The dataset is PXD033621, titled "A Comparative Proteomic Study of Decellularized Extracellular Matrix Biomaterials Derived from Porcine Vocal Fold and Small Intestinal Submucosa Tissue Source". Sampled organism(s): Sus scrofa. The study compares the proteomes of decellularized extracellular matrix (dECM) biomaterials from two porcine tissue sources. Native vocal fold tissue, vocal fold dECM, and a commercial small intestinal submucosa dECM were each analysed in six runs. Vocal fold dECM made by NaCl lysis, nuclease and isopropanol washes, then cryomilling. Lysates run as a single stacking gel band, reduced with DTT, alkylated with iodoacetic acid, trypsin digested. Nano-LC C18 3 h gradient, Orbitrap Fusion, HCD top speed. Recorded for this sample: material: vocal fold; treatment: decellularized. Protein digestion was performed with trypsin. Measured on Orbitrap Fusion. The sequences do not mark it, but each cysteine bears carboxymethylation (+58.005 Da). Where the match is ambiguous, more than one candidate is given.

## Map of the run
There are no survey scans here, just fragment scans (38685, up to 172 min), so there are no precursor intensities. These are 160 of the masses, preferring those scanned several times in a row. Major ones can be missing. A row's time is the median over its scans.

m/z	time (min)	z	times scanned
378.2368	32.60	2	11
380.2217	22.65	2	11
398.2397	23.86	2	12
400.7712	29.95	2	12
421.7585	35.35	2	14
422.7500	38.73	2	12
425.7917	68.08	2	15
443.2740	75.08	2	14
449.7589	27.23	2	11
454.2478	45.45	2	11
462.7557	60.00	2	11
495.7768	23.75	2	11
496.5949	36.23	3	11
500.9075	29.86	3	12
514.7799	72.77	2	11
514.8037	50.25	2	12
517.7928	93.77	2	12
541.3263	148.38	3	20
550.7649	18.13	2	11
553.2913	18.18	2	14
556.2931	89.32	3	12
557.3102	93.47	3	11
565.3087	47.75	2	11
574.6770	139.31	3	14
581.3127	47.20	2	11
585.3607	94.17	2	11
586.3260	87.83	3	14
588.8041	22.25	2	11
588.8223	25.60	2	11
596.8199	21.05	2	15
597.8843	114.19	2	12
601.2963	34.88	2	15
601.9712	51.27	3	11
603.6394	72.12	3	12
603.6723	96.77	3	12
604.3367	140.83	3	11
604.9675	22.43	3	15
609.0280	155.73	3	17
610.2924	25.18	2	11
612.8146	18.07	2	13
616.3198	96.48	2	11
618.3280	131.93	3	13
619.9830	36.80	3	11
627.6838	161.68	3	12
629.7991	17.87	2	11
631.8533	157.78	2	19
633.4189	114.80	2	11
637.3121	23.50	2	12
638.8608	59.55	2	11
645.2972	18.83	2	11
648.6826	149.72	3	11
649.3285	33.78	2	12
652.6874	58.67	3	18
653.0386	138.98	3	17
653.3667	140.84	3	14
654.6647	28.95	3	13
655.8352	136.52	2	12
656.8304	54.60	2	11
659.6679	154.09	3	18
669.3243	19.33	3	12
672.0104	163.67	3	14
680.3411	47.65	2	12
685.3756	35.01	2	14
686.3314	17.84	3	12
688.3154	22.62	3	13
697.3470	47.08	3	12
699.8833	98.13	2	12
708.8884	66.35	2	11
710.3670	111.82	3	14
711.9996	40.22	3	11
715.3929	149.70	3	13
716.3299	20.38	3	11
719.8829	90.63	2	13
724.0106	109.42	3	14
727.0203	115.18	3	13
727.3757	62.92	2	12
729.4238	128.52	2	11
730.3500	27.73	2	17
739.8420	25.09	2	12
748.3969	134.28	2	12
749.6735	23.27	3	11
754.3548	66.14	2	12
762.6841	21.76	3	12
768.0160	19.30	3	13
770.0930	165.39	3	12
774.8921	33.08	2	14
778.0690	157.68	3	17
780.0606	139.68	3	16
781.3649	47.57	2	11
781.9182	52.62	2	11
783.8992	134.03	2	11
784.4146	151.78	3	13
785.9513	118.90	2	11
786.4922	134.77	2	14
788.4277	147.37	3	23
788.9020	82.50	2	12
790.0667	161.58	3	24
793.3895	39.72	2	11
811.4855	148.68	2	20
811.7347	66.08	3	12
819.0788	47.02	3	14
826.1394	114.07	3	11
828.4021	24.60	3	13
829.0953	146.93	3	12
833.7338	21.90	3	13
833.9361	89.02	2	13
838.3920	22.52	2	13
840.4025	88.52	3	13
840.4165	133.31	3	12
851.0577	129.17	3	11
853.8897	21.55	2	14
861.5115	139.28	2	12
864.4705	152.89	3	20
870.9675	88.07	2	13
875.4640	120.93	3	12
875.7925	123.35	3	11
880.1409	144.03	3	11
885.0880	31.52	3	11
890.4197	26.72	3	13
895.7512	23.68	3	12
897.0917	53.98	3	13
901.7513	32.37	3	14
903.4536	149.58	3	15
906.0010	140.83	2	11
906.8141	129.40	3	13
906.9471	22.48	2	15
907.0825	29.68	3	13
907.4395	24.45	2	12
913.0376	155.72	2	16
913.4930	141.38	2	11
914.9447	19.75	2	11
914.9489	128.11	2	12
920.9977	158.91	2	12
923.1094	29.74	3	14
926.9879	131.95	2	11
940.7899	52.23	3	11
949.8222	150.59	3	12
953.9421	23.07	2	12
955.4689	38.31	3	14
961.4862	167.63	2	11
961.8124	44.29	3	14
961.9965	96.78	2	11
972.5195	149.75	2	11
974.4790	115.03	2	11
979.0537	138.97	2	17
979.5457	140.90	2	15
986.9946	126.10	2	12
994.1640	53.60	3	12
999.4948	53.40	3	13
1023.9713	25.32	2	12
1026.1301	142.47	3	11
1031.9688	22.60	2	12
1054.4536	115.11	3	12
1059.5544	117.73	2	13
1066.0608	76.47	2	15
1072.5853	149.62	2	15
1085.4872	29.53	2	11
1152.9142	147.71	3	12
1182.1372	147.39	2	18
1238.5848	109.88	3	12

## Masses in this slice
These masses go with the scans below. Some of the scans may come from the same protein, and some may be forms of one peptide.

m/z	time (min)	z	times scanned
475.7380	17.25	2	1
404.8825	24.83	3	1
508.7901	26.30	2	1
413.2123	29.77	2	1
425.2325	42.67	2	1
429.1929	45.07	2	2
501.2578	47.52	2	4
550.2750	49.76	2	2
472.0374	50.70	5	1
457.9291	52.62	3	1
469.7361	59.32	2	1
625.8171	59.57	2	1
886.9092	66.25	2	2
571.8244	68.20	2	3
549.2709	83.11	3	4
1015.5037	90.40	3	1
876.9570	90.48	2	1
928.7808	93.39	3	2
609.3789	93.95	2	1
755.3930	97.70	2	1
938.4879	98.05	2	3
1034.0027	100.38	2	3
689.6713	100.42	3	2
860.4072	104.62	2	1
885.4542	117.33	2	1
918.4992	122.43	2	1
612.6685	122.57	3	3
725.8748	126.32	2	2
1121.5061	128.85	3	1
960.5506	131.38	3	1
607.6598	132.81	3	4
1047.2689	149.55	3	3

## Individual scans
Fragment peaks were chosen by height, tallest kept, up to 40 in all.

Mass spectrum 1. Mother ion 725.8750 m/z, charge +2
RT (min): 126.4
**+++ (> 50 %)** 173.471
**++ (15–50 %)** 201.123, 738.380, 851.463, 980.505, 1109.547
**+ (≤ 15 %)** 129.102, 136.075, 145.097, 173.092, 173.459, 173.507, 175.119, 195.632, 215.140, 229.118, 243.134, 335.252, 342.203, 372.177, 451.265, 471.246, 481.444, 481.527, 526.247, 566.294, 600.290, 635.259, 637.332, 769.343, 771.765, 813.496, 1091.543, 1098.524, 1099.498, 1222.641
Labelled peaks: 175.119 y1 +R, 451.265 y3 +YI, 566.294 y4 +D, 637.332 y5 +A, 738.380 y6 +T, 851.463 y7 +I, 980.505 y8 +E, 1109.547 y9 +E, 1222.641 y10 +I, 229.118 b2 +DI, 342.203 b3 +I, 471.246 b4 +E, 600.290 b5 +E, 1091.543 y9-H2O, 201.123 a2, 145.097 int. TA-CO, 173.092 int. TA, 215.140 int. IT, 243.134 int. IE, 372.177 int. IEE, 136.075 immonium Y
Top hit: DIIEEITADYIR
Posterior probability: 99%

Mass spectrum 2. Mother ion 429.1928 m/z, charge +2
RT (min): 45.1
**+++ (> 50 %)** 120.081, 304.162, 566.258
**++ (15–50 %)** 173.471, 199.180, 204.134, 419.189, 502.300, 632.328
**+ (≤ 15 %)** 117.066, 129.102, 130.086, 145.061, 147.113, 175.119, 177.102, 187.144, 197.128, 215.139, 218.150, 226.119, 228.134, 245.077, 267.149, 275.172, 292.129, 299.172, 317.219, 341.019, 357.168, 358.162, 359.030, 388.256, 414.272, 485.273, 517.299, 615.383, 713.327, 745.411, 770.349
Labelled peaks: 175.119 y1 +R, 304.162 y2 +E, 419.189 y3 +D, 566.258 y4 +F, 713.327 y5 +F, 357.168 y5++, 770.349 y6 +G, 145.061 b2 +SG, 292.129 b3 +F, 117.066 a2, 245.077 int. DE, 120.081 immonium F
Top hit: SGFFDER
Posterior probability: 99%

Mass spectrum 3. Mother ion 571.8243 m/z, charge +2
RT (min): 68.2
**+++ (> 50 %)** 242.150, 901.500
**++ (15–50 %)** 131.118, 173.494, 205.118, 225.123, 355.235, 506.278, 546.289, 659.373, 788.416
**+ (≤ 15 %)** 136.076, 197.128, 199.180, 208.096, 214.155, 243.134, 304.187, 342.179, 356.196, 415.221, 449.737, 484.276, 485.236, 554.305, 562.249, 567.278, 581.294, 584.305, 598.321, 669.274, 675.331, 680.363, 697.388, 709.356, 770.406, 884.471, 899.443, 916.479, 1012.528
Labelled peaks: 562.249 y4, 675.331 y5 +L, 788.416 y6 +L, 916.479 y7 +Q, 355.235 b3 +LIQ, 770.406 y6-H2O, 899.443 y7-NH3, 449.737 y7-H2O++, 1012.528 y8-NH3, 506.278 y8-H2O++, 199.180 a2, 484.276 int. QLLE
Top hit: LIQLLEEER
Posterior probability: 99%

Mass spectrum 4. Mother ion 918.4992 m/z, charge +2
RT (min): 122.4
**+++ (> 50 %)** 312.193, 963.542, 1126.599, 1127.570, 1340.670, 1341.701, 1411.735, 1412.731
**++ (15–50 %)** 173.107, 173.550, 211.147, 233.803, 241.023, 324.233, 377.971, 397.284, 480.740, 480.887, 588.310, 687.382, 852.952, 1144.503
Labelled peaks: 588.310 y6, 687.382 y7 +V, 963.542 y9 +YI, 1126.599 y10 +Y, 1340.670 y12 +DV, 1411.735 y13 +A, 312.193 b3 +TPL, 211.147 int. PL, 324.233 int. PLI, 1412.731 y13 isotope
Top hit: TPLIADVYYIVGGTTPR
Posterior probability: 90%

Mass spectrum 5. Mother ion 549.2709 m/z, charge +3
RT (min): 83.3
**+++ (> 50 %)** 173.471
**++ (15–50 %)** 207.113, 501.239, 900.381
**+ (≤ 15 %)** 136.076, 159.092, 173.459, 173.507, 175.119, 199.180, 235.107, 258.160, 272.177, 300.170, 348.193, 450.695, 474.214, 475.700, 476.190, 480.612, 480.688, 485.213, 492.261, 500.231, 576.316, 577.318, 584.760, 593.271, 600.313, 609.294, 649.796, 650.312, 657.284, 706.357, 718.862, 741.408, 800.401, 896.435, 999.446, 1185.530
Labelled peaks: 175.119 y1 +R, 207.113 y3++ +HT, 657.284 y5 +ED, 900.381 y7 +NE, 450.695 y7++, 999.446 y8 +V, 500.231 y8++, 1185.530 y9 +W, 593.271 y9++, 706.357 y11++ +LI, 235.107 b2 +SF, 348.193 b3 +L, 258.160 y2-H2O, 584.760 y9-NH3++, 272.177 int. IW-CO, 300.170 int. IW, 159.092 immonium W
Top hit: SFLIWVNEEDHTR
Posterior probability: 99%

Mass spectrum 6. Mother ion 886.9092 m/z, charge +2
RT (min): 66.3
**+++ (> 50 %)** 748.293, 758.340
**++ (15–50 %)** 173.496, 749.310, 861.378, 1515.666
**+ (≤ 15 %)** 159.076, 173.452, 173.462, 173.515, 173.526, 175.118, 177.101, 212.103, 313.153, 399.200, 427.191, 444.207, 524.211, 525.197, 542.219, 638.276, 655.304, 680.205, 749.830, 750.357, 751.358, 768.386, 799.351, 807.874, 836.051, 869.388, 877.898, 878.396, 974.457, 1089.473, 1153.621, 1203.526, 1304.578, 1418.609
Labelled peaks: 175.118 y1 +R, 748.293 y6, 861.378 y7 +I, 974.457 y8 +I, 1089.473 y9 +D, 1203.526 y10 +N, 1304.578 y11 +T, 1418.609 y12 +N, 1515.666 y13 +P, 758.340 y13++, 807.874 y14++ +V, 159.076 b2 +SA, 799.351 b8, 749.830 y13-NH3++, 877.898 parent-H2O++, 878.396 parent-NH3++, 212.103 int. PN, 427.191 int. PNTN, 444.207 int. TNDI, 542.219 int. PNTND, 655.304 int. PNTNDI
Top hit: SAVPNTNDIIPECADR
Posterior probability: 99%

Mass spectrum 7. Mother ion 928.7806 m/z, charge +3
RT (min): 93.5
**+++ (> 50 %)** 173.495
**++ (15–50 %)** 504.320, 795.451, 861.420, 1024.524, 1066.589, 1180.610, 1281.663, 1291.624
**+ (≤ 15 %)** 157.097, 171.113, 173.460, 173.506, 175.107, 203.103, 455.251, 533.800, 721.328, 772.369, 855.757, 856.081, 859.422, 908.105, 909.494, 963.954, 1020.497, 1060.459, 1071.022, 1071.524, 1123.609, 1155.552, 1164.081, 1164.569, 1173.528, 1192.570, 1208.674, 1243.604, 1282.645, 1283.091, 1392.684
Labelled peaks: 504.320 y4, 795.451 y7 +PGH, 909.494 y8 +N, 455.251 y8++, 1024.524 y9 +D, 1180.610 y11 +GV, 1281.663 y12 +T, 963.954 y17++, 1020.497 y18++ +L, 1071.022 y19++ +T, 1192.570 y21++ +GW, 1291.624 y23++ +PT, 861.420 y23+++, 203.103 b2 +TT, 1392.684 y13-NH3, 1155.552 y20-NH3++, 175.107 a2, 157.097 int. GV, 1071.524 y19++ isotope
Top hit: TTPTGWTLDQCIQTGVDNPGHPFIK
Posterior probability: 99%

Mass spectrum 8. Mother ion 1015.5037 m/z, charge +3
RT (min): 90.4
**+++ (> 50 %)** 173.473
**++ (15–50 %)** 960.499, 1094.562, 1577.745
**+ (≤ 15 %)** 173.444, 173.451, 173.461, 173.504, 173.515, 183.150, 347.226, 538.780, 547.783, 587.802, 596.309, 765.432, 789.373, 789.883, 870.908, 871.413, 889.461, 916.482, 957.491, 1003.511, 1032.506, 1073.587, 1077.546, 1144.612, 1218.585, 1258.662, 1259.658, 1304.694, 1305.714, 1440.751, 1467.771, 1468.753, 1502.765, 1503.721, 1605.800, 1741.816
Labelled peaks: 916.482 y8, 1003.511 y9 +S, 1218.585 y11 +NT, 1577.745 y14 +PDF, 789.373 y14++, 870.908 y15++ +Y, 765.432 b7, 1094.562 b10 +NTN, 547.783 b10++, 596.309 b11++ +P, 1304.694 b12 +L, 1467.771 b13 +Y, 1077.546 b10-NH3, 538.780 b10-H2O++, 587.802 b11-NH3++, 871.413 y15++ isotope
Top hit: THTLQLANTNPLYPDFNTSADNIQIDK
Posterior probability: 90%
Another precursor seems to contribute: LISLTDENALAGNEELTVK, 2+, precursor 1015.54. Ions: 347.226 y3, 889.461 y8, 957.491 b9, 960.499 y9, 1073.587 y10, 1258.662 y12

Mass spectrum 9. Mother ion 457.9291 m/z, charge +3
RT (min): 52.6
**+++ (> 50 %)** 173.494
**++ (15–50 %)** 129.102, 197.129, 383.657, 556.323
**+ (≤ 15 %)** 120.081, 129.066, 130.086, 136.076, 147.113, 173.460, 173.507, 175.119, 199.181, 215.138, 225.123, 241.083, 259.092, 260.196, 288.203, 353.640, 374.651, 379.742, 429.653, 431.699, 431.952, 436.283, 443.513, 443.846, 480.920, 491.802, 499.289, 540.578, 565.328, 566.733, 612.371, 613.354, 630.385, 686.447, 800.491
Labelled peaks: 147.113 y1 +K, 260.196 y2 +I, 630.385 y5 +QEL, 379.742 y6++ +K, 436.283 y7++ +L, 565.328 y9++ +EE, 129.102 y1-H2O, 130.086 y1-NH3, 612.371 y5-H2O, 613.354 y5-NH3, 491.802 y8-H2O++, 556.323 y9-H2O++, 225.123 b2-H2O, 215.138 a2, 499.289 int. ELKQ
Top hit: EIEELKQELIK
Posterior probability: 99%

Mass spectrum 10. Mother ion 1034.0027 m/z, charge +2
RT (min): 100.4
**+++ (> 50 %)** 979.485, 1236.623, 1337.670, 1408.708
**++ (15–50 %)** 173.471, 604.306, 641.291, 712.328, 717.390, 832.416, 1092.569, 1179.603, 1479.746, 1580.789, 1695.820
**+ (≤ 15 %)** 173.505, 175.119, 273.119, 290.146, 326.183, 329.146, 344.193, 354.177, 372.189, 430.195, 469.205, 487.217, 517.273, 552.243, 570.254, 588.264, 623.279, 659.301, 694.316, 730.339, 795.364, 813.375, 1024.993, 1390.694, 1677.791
Labelled peaks: 175.119 y1 +R, 290.146 y2 +D, 517.273 y4 +NL, 604.306 y5 +S, 717.390 y6 +I, 832.416 y7 +D, 979.485 y8 +F, 1092.569 y9 +I, 1179.603 y10 +S, 1236.623 y11 +G, 1337.670 y12 +T, 1408.708 y13 +A, 1479.746 y14 +A, 1580.789 y15 +T, 1695.820 y16 +D, 273.119 b4, 372.189 b5 +V, 487.217 b6 +D, 588.264 b7 +T, 659.301 b8 +A, 730.339 b9 +A, 1390.694 y13-H2O, 354.177 b5-H2O, 469.205 b6-H2O, 570.254 b7-H2O, 641.291 b8-H2O, 712.328 b9-H2O, 813.375 b10-H2O, 344.193 a5, 1024.993 parent-H2O++, 329.146 int. GGVD, 430.195 int. DISN
Top hit: GTGGVDTAATGSIFDISNLDR
Posterior probability: 99%

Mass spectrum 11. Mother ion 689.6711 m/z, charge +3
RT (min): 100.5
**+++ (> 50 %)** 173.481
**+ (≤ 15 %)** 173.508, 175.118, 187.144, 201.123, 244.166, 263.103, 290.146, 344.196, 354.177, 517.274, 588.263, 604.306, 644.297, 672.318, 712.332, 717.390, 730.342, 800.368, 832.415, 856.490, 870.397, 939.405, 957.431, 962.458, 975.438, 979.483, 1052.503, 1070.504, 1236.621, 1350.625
The same neutral mass as scan 10, at another charge and at about the same time. The peaks in common include scan 10's y1, y2, y4, y5, y6, y7, y8 and y11.
Labelled peaks: 175.118 y1 +R, 290.146 y2 +D, 517.274 y4 +NL, 604.306 y5 +S, 717.390 y6 +I, 832.415 y7 +D, 979.483 y8 +F, 1236.621 y11 +GSI, 588.263 b7, 730.342 b9 +AA, 975.438 b12 +TGS, 1350.625 b15 +IFD, 962.458 y8-NH3, 354.177 b5-H2O, 712.332 b9-H2O, 870.397 b11-H2O, 957.431 b12-H2O, 1070.504 b13-H2O
Top hit: GTGGVDTAATGSIFDISNLDR
Posterior probability: 99%

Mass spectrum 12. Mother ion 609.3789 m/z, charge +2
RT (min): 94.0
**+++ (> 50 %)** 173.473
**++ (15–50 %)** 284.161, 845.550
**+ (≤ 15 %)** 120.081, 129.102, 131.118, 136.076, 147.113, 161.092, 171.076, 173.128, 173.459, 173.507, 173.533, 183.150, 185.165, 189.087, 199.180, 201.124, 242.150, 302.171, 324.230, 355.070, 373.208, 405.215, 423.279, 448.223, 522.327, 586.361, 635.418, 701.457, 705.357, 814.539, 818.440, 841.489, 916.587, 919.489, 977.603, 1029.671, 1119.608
Labelled peaks: 147.113 y1 +K, 522.327 y4 +VYI, 635.418 y5 +I, 845.550 y7 +PI, 423.279 y7++, 916.587 y8 +A, 1029.671 y9 +L, 189.087 b2 +TS, 302.171 b3 +L, 373.208 b4 +A, 129.102 y1-H2O, 171.076 b2-H2O, 284.161 b3-H2O, 161.092 a2, 324.230 int. PII, 586.361 int. PIIVY, 136.076 immonium Y
Top hit: TSLAPIIVYIK
Posterior probability: 99%

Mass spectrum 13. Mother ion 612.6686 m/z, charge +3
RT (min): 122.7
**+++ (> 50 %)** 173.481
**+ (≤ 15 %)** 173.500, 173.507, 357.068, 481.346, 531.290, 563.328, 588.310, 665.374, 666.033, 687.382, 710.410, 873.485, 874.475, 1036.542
Labelled peaks: 531.290 y5, 588.310 y6 +G, 687.382 y7 +V, 710.410 b7, 873.485 b8 +Y, 1036.542 b9 +Y
Top hit: TPLIADVYYIVGGTTPR
Posterior probability: 90%

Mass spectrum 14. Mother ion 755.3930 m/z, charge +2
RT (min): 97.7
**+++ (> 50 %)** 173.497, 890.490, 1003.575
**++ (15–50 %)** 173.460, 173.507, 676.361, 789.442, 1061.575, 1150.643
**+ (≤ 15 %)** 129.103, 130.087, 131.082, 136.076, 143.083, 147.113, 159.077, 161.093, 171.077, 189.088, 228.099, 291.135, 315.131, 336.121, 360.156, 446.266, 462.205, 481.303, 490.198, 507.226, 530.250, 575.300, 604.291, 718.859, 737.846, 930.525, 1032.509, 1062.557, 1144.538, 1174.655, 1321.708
Labelled peaks: 147.113 y1 +K, 446.266 y4 +ALD, 575.300 y5 +E, 676.361 y6 +T, 789.442 y7 +L, 890.490 y8 +T, 1003.575 y9 +L, 1150.643 y10 +F, 1321.708 y12 +GN, 189.088 b2 +ST, 360.156 b4 +GN, 507.226 b5 +F, 129.103 y1-H2O, 130.087 y1-NH3, 171.077 b2-H2O, 228.099 b3-H2O, 490.198 b5-NH3, 161.093 a2, 131.082 int. TG-CO, 159.077 int. TG
Top hit: STGNFLTLTEALDK
Posterior probability: 99%

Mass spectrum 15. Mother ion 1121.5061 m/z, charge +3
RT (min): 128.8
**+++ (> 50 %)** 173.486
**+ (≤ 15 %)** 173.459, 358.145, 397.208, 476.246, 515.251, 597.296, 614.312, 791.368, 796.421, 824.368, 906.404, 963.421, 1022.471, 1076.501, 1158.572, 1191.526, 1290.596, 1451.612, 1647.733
Labelled peaks: 476.246 y4, 791.368 y6 +WE, 906.404 y7 +D, 963.421 y8 +G, 1076.501 y9 +L, 1191.526 y10 +D, 1290.596 y11 +V, 1451.612 y12 +C, 1647.733 y14 +PV, 824.368 y14++, 1022.471 y18++, 515.251 b5, 614.312 b6 +V, 1158.572 b11, 597.296 b6-NH3, 796.421 b8-H2O, 358.145 int. PVC, 397.208 int. PGIE
Top hit: TNADLVSLSQECPGIEPVCVDLGDWEATER
Posterior probability: 90%

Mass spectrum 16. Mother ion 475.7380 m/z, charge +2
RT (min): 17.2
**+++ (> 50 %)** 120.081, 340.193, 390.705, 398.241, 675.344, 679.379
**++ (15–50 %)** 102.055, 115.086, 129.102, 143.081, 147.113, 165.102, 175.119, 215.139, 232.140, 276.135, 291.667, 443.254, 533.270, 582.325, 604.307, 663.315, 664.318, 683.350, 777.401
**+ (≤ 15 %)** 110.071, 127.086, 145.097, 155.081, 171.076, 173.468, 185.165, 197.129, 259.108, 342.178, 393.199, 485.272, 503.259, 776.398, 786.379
Labelled peaks: 175.119 y1 +R, 503.259 y5, 604.307 y6 +T, 675.344 y7 +A, 276.135 b2 +FQ, 786.379 y8-NH3, 393.199 y8-H2O++, 259.108 b2-NH3, 120.081 immonium F
Top hit: FQATSSGPR
Posterior probability: 99%

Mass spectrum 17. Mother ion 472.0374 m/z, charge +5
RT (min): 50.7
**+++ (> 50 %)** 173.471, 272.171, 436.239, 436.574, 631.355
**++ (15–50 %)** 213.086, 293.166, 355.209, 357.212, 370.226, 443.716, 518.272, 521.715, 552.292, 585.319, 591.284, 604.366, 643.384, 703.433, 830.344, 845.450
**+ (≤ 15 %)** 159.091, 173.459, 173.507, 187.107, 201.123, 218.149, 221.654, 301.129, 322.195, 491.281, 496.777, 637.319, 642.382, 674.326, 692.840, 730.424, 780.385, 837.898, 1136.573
Labelled peaks: 218.149 y2 +AK, 355.209 y3 +H, 518.272 y4 +Y, 631.355 y5 +L, 730.424 y6 +V, 845.450 y7 +D, 1136.573 y9 +YQ, 637.319 y10++ +H, 780.385 y13++ +SAQ, 837.898 y14++ +D, 591.284 y15+++ +P, 357.212 b3 +IKD, 585.319 b5 +ID, 293.166 b5++, 201.123 y2-NH3, 692.840 y11-NH3++
Top hit: IKDIDPDSAQHYQDVLYHAK
Posterior probability: 99%

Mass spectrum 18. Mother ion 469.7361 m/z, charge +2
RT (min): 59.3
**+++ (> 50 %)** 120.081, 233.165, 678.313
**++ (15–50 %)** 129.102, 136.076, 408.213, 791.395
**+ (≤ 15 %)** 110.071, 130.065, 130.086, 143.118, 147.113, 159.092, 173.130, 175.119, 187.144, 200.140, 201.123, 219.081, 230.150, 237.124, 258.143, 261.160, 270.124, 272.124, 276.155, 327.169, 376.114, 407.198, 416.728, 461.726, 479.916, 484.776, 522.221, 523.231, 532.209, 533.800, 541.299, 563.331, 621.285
Labelled peaks: 147.113 y1 +K, 276.155 y2 +E, 407.198 y3 +M, 522.221 y4 +D, 621.285 y5 +V, 678.313 y6 +G, 791.395 y7 +L, 261.160 b2 +FL, 129.102 y1-H2O, 130.086 y1-NH3, 258.143 y2-H2O, 233.165 a2, 272.124 int. GVD, 376.114 int. DME, 120.081 immonium F
Top hit: FLGVDMEK
Posterior probability: 99%

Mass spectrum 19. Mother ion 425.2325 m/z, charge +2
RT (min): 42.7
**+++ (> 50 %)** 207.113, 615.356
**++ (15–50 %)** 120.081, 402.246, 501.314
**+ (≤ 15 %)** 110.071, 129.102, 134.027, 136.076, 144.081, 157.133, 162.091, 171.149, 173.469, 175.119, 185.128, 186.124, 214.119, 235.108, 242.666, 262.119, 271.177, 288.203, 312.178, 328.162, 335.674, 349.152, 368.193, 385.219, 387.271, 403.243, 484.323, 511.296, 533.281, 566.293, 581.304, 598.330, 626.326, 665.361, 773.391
Labelled peaks: 175.119 y1 +R, 288.203 y2 +L, 402.246 y3 +N, 501.314 y4 +V, 615.356 y5 +N, 235.108 b2 +SF, 349.152 b3 +N, 271.177 y2-NH3, 385.219 y3-NH3, 598.330 y5-NH3, 207.113 a2, 186.124 int. NV-CO, 214.119 int. NV, 262.119 int. FN, 328.162 int. NVN, 120.081 immonium F
Top hit: SFNVNLR
Posterior probability: 99%

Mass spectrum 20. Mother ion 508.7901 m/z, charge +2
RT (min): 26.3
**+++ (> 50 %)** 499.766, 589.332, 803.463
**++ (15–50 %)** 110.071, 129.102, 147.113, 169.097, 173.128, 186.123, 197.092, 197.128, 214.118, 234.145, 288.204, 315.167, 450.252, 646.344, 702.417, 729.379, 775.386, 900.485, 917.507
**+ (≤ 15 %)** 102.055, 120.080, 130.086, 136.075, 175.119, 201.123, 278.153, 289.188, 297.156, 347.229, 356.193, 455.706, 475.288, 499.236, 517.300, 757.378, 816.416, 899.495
Labelled peaks: 147.113 y1 +K, 234.145 y2 +S, 347.229 y3 +L, 475.288 y4 +Q, 589.332 y5 +N, 702.417 y6 +L, 803.463 y7 +T, 917.507 y8 +N, 214.118 b2 +VN, 315.167 b3 +T, 129.102 y1-H2O, 130.086 y1-NH3, 899.495 y8-H2O, 900.485 y8-NH3, 450.252 y8-H2O++, 197.092 b2-NH3, 297.156 b3-H2O, 186.123 a2, 173.128 int. LS-CO, 201.123 int. LS, 356.193 int. LNQ
Top hit: VNTLNQLSK
Posterior probability: 99%

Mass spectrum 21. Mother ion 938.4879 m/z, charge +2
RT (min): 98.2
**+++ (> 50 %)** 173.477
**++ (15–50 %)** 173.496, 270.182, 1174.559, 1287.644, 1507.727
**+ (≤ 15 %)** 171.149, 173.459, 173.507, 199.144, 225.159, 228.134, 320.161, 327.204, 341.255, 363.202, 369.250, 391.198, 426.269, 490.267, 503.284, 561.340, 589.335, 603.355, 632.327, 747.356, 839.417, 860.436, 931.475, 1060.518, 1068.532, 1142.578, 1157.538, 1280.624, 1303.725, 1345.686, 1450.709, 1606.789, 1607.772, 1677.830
Labelled peaks: 503.284 y5, 632.327 y6 +E, 747.356 y7 +D, 860.436 y8 +I, 931.475 y9 +A, 1060.518 y10 +E, 1174.559 y11 +N, 1287.644 y12 +I, 1450.709 y13 +Y, 1507.727 y14 +G, 1606.789 y15 +V, 1677.830 y16 +A, 839.417 y16++, 199.144 b2 +VV, 270.182 b3 +A, 369.250 b4 +V, 426.269 b5 +G, 589.335 b6 +Y, 1157.538 y11-NH3, 171.149 a2, 341.255 a4, 561.340 a6, 228.134 int. IN, 320.161 int. VGY, 327.204 int. VAVG, 391.198 int. YIN
Top hit: VVAVGYINEAIDEGDALK
Posterior probability: 99%

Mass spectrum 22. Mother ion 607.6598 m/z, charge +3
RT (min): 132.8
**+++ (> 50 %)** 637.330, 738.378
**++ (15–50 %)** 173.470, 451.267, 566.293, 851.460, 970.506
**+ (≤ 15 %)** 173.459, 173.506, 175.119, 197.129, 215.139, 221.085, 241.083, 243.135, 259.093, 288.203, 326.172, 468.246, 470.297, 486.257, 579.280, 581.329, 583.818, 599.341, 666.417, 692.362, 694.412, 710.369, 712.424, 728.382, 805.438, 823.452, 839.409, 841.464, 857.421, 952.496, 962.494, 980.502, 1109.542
Against scan 1, the neutral mass is about 370.22 Da heavier. Shared peaks include scan 1's y1, y3, y4, y5, y6, y7, y8 and y9. Moved by the same mass: scan 1's b2 to 599.341 (b5 here), b3 to 712.424 (b6 here), b4 to 841.464 (b7 here), b5 to 970.506 (b8 here).
Labelled peaks: 175.119 y1 +R, 288.203 y2 +I, 451.267 y3 +Y, 566.293 y4 +D, 637.330 y5 +A, 738.378 y6 +T, 851.460 y7 +I, 980.502 y8 +E, 1109.542 y9 +E, 243.135 b2 +EI, 486.257 b4 +KD, 599.341 b5 +I, 712.424 b6 +I, 841.464 b7 +E, 970.506 b8 +E, 962.494 y8-H2O, 468.246 b4-H2O, 581.329 b5-H2O, 694.412 b6-H2O, 823.452 b7-H2O, 952.496 b8-H2O, 583.818 b10-H2O++, 215.139 a2, 241.083 int. EE-H2O, 259.093 int. EE, 470.297 int. IKDI
Top hit: EIKDIIEEITADYIR
Posterior probability: 99%

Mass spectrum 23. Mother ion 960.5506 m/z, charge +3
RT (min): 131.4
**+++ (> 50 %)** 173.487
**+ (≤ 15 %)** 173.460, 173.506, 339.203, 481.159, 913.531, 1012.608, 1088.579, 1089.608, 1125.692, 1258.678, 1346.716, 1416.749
Labelled peaks: 1088.579 y10, 1258.678 y12 +GL, 1416.749 y14 +AS, 913.531 b9, 1012.608 b10 +V, 1125.692 b11 +I
Top hit: ILLSQTTGVVIPLQASGLEDISLVSTPK
Posterior probability: 60%

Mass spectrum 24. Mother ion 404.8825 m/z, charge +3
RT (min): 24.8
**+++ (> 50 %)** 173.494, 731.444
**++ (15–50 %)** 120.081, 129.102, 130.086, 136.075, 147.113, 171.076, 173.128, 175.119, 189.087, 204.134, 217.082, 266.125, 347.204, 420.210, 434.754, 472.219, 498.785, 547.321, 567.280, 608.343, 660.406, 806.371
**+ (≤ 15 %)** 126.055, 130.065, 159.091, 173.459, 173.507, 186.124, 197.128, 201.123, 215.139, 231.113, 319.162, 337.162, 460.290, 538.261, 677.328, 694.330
Labelled peaks: 175.119 y1 +R, 347.204 y3 +TA, 460.290 y4 +L, 547.321 y5 +S, 660.406 y6 +L, 731.444 y7 +A, 434.754 y8++ +H, 498.785 y10++ +AG, 217.082 b2 +SE, 189.087 a2, 266.125 int. AGH, 337.162 int. AGHA
Top hit: SEAGHALSLTAR
Posterior probability: 99%

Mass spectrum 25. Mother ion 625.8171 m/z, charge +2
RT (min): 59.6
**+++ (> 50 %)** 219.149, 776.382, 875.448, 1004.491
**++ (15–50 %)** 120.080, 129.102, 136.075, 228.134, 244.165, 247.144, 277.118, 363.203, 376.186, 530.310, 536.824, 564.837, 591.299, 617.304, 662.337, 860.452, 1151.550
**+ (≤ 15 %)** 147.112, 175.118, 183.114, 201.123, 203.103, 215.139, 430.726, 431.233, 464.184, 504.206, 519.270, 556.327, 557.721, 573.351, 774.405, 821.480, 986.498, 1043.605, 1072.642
Labelled peaks: 147.112 y1 +K, 591.299 y5, 662.337 y6 +A, 776.382 y7 +N, 875.448 y8 +V, 1004.491 y9 +E, 1151.550 y10 +F, 247.144 b2 +VF, 376.186 b3 +E, 129.102 y1-H2O, 219.149 a2, 617.304 parent-NH3++, 277.118 int. FE, 120.080 immonium F
Top hit: VFEVNASDLEK
Posterior probability: 99%

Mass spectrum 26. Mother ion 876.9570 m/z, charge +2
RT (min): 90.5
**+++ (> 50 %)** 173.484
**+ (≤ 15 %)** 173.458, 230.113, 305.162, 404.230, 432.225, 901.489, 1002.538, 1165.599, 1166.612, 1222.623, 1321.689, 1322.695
Labelled peaks: 901.489 y8, 1002.538 y9 +T, 1165.599 y10 +Y, 1222.623 y11 +G, 1321.689 y12 +V, 432.225 b5, 305.162 y2-NH3, 404.230 a5, 1166.612 y10 isotope, 1322.695 y12 isotope
Top hit: AGGFVVGYTPTGNPIFR
Posterior probability: 90%

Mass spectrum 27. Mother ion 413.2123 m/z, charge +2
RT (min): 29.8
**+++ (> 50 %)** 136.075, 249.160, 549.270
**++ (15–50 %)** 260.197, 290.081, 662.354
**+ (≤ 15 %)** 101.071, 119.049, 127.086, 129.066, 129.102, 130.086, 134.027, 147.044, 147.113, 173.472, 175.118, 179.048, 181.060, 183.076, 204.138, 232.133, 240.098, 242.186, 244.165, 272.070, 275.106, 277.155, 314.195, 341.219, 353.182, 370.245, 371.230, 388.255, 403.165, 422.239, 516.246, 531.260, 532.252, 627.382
Labelled peaks: 147.113 y1 +K, 388.255 y4 +VAA, 549.270 y5 +C, 662.354 y6 +L, 277.155 b2 +YL, 129.102 y1-H2O, 130.086 y1-NH3, 370.245 y4-H2O, 371.230 y4-NH3, 249.160 a2, 275.106 int. LC, 403.165 int. CVAA, 136.075 immonium Y
Top hit: YLCVAAK
Posterior probability: 98%

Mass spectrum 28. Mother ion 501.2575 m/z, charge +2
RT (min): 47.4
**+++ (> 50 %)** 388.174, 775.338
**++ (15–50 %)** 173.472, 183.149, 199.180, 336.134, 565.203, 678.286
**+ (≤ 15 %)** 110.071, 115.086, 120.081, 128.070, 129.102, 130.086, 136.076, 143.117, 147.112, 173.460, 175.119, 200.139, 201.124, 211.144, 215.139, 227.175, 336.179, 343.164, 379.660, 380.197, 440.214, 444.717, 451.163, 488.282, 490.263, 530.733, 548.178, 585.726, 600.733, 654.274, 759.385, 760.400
Labelled peaks: 175.119 y1 +R, 336.134 y2 +C, 451.163 y3 +D, 565.203 y4 +N, 678.286 y5 +L, 775.338 y6 +P, 388.174 y6++, 444.717 y7++ +L, 227.175 b2 +LL, 548.178 y4-NH3, 379.660 y6-NH3++, 199.180 a2, 183.149 int. LP-CO, 211.144 int. LP, 440.214 int. PLND
Top hit: LLPLNDCR
Posterior probability: 99%

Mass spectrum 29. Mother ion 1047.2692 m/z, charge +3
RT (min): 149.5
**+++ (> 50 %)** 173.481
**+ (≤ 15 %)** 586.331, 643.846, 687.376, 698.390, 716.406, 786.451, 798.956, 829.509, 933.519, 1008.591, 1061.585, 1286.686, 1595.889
Labelled peaks: 586.331 y5, 687.376 y6 +T, 786.451 y7 +V, 933.519 y8 +F, 1061.585 y9 +Q, 1286.686 y11 +PQ, 643.846 y11++, 1595.889 y14 +PVL, 1008.591 y18++, 716.406 b7, 698.390 b7-H2O
Top hit: FSSAPLIPLPTPPIIPVLPQQFVTPTNVR
Posterior probability: 90%

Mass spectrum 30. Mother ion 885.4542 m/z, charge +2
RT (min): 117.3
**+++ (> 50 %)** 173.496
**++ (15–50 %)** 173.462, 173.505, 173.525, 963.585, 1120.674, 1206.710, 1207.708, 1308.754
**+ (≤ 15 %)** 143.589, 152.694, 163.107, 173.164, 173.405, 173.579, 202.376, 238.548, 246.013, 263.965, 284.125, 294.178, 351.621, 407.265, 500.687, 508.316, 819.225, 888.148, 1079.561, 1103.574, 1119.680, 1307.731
Labelled peaks: 294.178 y2 +FK, 407.265 y3 +L, 508.316 y4 +T, 963.585 y8, 1119.680 y10 +GV, 1206.710 y11 +S, 284.125 b3-H2O, 1120.674 y10 isotope, 1207.708 y11 isotope
Top hit: ETACTSGVLQTLTLFK
Posterior probability: 90%

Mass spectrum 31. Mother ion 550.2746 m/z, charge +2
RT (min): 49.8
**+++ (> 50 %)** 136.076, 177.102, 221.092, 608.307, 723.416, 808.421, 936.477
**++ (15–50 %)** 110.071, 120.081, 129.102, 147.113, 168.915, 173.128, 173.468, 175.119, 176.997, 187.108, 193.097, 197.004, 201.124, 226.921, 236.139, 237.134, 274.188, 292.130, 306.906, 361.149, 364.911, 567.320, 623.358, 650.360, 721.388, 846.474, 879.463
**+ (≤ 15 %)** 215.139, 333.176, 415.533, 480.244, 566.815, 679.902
Labelled peaks: 147.113 y1 +K, 333.176 y3 +AD, 480.244 y4 +F, 608.307 y6 +GA, 721.388 y7 +I, 808.421 y8 +S, 879.463 y9 +A, 936.477 y10 +G, 221.092 b2 +YG, 292.130 b3 +A, 129.102 y1-H2O, 361.149 b4-H2O, 193.097 a2, 173.128 int. SI-CO, 201.124 int. SI, 120.081 immonium F, 136.076 immonium Y
Top hit: YGASIGAFADK
Posterior probability: 99%

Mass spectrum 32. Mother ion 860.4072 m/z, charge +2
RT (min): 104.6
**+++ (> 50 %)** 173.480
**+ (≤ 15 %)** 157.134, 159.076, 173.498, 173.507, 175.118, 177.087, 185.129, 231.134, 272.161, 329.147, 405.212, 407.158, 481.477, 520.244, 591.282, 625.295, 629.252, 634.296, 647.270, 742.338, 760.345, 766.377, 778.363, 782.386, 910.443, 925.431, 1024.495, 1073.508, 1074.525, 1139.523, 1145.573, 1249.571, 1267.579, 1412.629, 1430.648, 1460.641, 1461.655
Labelled peaks: 177.087 y2 +AS, 159.076 b2 +SA, 778.363 b9, 925.431 b10 +F, 1024.495 b11 +V, 1139.523 b12 +D, 1267.579 b14 +AG, 1430.648 b15 +Y, 272.161 y3-H2O, 329.147 b4-H2O, 647.270 b8-H2O, 760.345 b9-H2O, 1249.571 b14-H2O, 1412.629 b15-H2O
Top hit: SASTSGSSIFVDAGYLAS
Posterior probability: 90%

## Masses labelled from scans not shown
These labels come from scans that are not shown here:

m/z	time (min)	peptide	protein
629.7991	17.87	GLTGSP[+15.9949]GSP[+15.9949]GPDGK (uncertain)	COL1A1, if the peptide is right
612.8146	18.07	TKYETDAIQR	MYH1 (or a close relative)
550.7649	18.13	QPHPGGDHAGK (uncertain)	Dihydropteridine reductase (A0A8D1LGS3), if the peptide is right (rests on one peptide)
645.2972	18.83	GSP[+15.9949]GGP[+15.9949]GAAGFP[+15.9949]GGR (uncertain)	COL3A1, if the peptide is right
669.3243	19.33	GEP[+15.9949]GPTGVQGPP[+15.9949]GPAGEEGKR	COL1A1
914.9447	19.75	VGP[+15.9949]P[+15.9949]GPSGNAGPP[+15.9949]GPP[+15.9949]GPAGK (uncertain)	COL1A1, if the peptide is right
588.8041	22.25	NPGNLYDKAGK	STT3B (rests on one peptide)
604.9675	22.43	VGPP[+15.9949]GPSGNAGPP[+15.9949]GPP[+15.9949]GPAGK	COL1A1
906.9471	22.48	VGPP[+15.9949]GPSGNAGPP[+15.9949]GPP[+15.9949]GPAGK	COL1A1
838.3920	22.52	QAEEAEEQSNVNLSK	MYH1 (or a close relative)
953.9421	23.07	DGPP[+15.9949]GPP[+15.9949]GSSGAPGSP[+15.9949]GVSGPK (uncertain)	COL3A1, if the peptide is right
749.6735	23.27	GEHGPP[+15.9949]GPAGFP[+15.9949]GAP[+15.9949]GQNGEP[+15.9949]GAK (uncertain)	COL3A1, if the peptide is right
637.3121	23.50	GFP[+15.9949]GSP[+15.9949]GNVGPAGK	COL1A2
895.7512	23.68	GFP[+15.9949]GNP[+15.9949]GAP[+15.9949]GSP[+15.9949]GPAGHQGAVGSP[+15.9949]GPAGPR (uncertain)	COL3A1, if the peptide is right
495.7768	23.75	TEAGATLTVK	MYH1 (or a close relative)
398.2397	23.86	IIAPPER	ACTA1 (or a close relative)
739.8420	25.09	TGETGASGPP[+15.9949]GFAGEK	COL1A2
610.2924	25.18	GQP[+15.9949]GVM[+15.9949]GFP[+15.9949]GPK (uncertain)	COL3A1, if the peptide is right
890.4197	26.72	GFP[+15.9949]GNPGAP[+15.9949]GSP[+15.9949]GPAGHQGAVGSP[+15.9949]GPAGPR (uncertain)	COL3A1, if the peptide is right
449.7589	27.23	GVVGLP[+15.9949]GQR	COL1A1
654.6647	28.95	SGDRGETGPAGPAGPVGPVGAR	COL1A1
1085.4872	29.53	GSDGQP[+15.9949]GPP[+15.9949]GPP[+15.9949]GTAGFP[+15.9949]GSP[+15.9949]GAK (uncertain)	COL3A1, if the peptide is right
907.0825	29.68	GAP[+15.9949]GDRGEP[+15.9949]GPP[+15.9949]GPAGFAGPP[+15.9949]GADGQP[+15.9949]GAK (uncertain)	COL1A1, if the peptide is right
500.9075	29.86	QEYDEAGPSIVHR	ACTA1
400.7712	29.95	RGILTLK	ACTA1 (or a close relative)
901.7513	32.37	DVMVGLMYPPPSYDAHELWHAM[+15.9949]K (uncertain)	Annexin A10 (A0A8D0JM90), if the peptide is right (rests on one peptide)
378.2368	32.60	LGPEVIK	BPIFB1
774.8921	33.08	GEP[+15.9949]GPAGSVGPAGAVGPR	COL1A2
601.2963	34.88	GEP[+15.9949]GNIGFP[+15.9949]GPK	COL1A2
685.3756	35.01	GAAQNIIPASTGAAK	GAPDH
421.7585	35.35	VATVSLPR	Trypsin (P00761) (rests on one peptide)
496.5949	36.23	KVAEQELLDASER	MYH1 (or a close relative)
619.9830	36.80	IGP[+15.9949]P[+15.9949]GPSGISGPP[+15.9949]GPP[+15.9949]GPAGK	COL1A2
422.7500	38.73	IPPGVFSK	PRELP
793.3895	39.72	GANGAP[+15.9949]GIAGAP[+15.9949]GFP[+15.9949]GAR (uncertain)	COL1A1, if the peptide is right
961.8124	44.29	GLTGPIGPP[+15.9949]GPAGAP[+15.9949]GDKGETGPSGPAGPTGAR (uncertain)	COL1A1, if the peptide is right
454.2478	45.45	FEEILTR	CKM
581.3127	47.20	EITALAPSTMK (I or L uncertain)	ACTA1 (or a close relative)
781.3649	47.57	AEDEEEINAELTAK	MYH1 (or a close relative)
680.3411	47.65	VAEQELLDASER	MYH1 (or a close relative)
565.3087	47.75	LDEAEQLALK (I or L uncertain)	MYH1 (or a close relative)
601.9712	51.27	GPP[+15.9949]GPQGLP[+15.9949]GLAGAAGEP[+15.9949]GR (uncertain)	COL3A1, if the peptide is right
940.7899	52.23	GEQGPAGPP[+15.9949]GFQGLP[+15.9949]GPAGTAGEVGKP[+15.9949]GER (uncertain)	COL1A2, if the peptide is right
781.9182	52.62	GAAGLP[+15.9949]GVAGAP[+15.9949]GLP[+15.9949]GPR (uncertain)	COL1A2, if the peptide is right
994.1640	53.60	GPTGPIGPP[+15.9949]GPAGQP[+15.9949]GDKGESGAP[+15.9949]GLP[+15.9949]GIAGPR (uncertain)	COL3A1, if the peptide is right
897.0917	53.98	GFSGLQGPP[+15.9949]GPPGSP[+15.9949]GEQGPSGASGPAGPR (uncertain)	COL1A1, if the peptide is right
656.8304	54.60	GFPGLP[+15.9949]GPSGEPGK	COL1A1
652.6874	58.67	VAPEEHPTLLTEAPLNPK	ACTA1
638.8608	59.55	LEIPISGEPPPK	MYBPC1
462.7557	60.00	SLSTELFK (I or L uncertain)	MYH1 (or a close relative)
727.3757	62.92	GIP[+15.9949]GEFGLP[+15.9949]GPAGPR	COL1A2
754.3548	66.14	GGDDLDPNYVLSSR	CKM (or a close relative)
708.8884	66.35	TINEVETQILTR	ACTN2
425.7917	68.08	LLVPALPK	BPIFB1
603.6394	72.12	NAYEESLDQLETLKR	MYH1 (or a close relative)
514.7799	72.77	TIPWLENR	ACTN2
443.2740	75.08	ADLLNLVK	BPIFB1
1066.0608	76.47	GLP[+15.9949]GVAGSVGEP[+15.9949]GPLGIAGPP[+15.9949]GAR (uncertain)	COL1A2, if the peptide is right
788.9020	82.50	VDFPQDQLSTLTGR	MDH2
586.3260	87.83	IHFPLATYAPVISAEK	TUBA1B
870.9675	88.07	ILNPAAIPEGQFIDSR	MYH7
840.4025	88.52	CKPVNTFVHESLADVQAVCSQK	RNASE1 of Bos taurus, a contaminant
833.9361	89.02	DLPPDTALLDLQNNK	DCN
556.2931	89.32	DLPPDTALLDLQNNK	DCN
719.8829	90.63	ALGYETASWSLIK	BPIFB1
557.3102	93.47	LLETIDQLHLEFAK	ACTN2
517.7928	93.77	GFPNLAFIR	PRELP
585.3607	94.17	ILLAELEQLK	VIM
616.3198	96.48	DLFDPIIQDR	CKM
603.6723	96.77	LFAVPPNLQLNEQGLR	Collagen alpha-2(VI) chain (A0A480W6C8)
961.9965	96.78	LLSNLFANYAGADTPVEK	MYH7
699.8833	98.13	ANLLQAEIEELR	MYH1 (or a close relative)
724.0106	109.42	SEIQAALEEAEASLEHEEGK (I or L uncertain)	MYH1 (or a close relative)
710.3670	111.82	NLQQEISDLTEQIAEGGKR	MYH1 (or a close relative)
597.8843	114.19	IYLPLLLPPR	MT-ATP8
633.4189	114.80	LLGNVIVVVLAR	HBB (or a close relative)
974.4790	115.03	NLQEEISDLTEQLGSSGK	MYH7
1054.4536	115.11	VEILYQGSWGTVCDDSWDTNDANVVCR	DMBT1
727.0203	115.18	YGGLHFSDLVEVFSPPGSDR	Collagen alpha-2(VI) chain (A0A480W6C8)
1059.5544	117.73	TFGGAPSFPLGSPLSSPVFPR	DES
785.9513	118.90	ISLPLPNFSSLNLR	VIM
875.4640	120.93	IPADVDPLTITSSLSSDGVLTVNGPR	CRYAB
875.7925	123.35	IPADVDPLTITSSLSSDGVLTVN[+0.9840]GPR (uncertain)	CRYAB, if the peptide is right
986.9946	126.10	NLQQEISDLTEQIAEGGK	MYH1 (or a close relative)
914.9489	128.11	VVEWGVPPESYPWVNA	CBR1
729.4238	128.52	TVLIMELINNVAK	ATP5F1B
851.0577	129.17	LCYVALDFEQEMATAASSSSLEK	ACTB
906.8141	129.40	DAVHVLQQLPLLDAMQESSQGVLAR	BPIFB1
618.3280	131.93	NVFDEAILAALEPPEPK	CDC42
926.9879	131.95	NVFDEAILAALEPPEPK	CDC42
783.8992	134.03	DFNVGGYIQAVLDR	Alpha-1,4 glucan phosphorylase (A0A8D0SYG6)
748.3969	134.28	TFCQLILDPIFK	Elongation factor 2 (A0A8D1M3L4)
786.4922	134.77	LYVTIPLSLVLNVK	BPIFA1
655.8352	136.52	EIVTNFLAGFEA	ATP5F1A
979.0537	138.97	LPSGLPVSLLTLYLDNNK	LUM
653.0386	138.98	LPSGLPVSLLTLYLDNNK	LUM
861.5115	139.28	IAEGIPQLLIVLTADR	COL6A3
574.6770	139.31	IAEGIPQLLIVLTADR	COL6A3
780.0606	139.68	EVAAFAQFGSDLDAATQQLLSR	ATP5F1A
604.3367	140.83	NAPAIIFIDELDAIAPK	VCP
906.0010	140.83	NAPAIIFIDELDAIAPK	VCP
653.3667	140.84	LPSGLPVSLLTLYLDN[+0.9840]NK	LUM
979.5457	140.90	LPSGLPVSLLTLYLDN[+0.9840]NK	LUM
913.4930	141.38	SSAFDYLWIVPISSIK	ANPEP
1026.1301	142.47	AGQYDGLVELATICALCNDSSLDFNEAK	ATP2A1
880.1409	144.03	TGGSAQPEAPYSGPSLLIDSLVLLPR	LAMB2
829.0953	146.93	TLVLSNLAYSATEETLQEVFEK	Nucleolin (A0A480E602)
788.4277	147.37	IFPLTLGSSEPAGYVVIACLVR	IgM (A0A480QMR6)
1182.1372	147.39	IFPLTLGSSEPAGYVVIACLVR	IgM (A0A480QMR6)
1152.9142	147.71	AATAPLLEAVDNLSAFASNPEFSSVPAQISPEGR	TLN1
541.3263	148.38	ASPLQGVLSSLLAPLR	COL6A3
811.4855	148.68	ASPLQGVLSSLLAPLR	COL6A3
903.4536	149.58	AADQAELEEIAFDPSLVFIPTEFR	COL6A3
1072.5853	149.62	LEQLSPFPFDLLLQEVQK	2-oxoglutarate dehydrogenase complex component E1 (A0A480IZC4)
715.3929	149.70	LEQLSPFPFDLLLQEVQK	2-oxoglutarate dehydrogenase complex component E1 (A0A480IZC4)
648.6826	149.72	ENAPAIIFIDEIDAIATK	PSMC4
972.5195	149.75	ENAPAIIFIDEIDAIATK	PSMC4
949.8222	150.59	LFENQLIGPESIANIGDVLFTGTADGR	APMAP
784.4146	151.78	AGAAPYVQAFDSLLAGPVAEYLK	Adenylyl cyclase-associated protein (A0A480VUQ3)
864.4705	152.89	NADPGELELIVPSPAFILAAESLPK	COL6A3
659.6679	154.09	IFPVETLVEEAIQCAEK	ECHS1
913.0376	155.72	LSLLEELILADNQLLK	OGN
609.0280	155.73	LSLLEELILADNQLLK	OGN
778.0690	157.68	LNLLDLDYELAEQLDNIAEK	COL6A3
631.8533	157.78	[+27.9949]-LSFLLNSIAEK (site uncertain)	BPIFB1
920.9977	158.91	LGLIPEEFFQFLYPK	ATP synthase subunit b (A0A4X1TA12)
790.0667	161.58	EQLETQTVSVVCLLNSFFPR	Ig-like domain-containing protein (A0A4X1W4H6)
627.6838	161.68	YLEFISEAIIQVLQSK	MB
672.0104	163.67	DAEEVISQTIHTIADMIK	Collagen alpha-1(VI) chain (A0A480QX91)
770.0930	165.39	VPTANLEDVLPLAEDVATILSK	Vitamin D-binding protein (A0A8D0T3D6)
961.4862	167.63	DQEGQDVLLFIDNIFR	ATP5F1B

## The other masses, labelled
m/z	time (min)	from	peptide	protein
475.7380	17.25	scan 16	FQATSSGPR	IQGAP2
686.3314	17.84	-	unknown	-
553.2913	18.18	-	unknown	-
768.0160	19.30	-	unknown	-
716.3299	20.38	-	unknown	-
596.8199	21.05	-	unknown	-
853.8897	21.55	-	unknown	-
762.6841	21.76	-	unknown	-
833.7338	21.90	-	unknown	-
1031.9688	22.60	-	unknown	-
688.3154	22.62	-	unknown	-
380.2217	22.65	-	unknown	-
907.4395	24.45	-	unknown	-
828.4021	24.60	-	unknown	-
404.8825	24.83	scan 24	SEAGHALSLTAR	MYLK2
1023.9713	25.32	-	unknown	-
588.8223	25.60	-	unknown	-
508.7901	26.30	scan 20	VNTLNQLSK	IQGAP2
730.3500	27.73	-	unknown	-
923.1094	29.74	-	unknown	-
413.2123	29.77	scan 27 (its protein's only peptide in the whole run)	YLCVAAK	Protein strawberry notch homolog 2 (A0A4X1VUD0) (rests on one peptide)
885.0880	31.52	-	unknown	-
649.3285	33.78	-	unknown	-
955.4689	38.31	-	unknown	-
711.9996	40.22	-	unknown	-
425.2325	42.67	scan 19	SFNVNLR	CBR2
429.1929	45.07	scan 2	SGFFDER	CKMT1
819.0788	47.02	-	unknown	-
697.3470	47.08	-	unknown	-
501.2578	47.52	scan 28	LLPLNDCR	CFL2
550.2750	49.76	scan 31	YGASIGAFADK	ATP synthase subunit b (A0A4X1TA12)
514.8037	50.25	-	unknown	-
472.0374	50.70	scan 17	IKDIDPDSAQHYQDVLYHAK	IQGAP2
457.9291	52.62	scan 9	EIEELKQELIK	AIMP1
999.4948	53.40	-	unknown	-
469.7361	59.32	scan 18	FLGVDMEK	IQGAP2
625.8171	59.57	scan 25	VFEVNASDLEK	Leucine--tRNA ligase, cytoplasmic (A0A8D0YLL4)
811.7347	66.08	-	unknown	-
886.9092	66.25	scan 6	SAVPNTNDIIPECADR	IQGAP2
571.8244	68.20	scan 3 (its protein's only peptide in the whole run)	LIQLLEEER	SHTN1 (rests on one peptide)
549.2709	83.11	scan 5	SFLIWVNEEDHTR	CKMT1
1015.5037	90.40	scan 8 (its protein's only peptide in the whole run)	THTLQLANTNPLYPDFNTSADNIQIDK	GALK2 (rests on one peptide)
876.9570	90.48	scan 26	AGGFVVGYTPTGNPIFR	Exportin-5 (A0A8D0MZ07)
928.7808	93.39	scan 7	TTPTGWTLDQCIQTGVDNPGHPFIK	CKMT1
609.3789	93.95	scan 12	TSLAPIIVYIK	Voltage-dependent L-type calcium channel subunit beta-1 (A0A8D0XHB9)
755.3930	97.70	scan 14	STGNFLTLTEALDK	Leucine--tRNA ligase, cytoplasmic (A0A8D0YLL4)
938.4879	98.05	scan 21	VVAVGYINEAIDEGDALK	IQGAP2
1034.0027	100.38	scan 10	GTGGVDTAATGSIFDISNLDR	CKMT1
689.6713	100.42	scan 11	GTGGVDTAATGSIFDISNLDR	CKMT1
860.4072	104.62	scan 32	SASTSGSSIFVDAGYLAS	CBR2
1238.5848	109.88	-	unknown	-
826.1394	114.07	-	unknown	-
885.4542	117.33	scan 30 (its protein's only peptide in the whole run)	ETACTSGVLQTLTLFK	DNPEP (rests on one peptide)
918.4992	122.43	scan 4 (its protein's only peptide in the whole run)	TPLIADVYYIVGGTTPR	NAAA (rests on one peptide)
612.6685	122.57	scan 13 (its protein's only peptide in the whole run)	TPLIADVYYIVGGTTPR	NAAA (rests on one peptide)
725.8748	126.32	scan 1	DIIEEITADYIR	IQGAP2
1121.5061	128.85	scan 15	TNADLVSLSQECPGIEPVCVDLGDWEATER	a variant or close relative of CBR2
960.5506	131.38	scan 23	ILLSQTTGVVIPLQASGLEDISLVSTPK (uncertain)	TPR, if the peptide is right
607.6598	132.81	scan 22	EIKDIIEEITADYIR	IQGAP2
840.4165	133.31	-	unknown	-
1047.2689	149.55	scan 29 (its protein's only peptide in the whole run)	FSSAPLIPLPTPPIIPVLPQQFVTPTNVR	ESRP1 (rests on one peptide)

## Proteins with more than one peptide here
- Scans 1, 6, 16, 17, 18, 20, 21 and 22: 8 peptides of IQ motif containing GTPase activating protein 2 (IQGAP2, A0A8D2A983). These scans cover residues 454-471, 483-502, 563-578, 639-653, 667-675, 1267-1275 and 1525-1532 of its 1575 residues.
- Scans 2, 5, 7, 10 and 11: 4 peptides of Creatine kinase U-type, mitochondrial (CKMT1, Q29577). These scans cover residues 79-103, 151-157, 257-269 and 354-374 of its 416 residues.
- Scans 14 and 25: 2 peptides of Leucine--tRNA ligase, cytoplasmic (A0A8D0YLL4). These scans cover residues 29-39 and 734-747 of its 1190 residues.
- Scans 15, 19 and 32: 3 peptides of Carbonyl reductase [NADPH] 2 (CBR2, Q29529) or of its close relatives.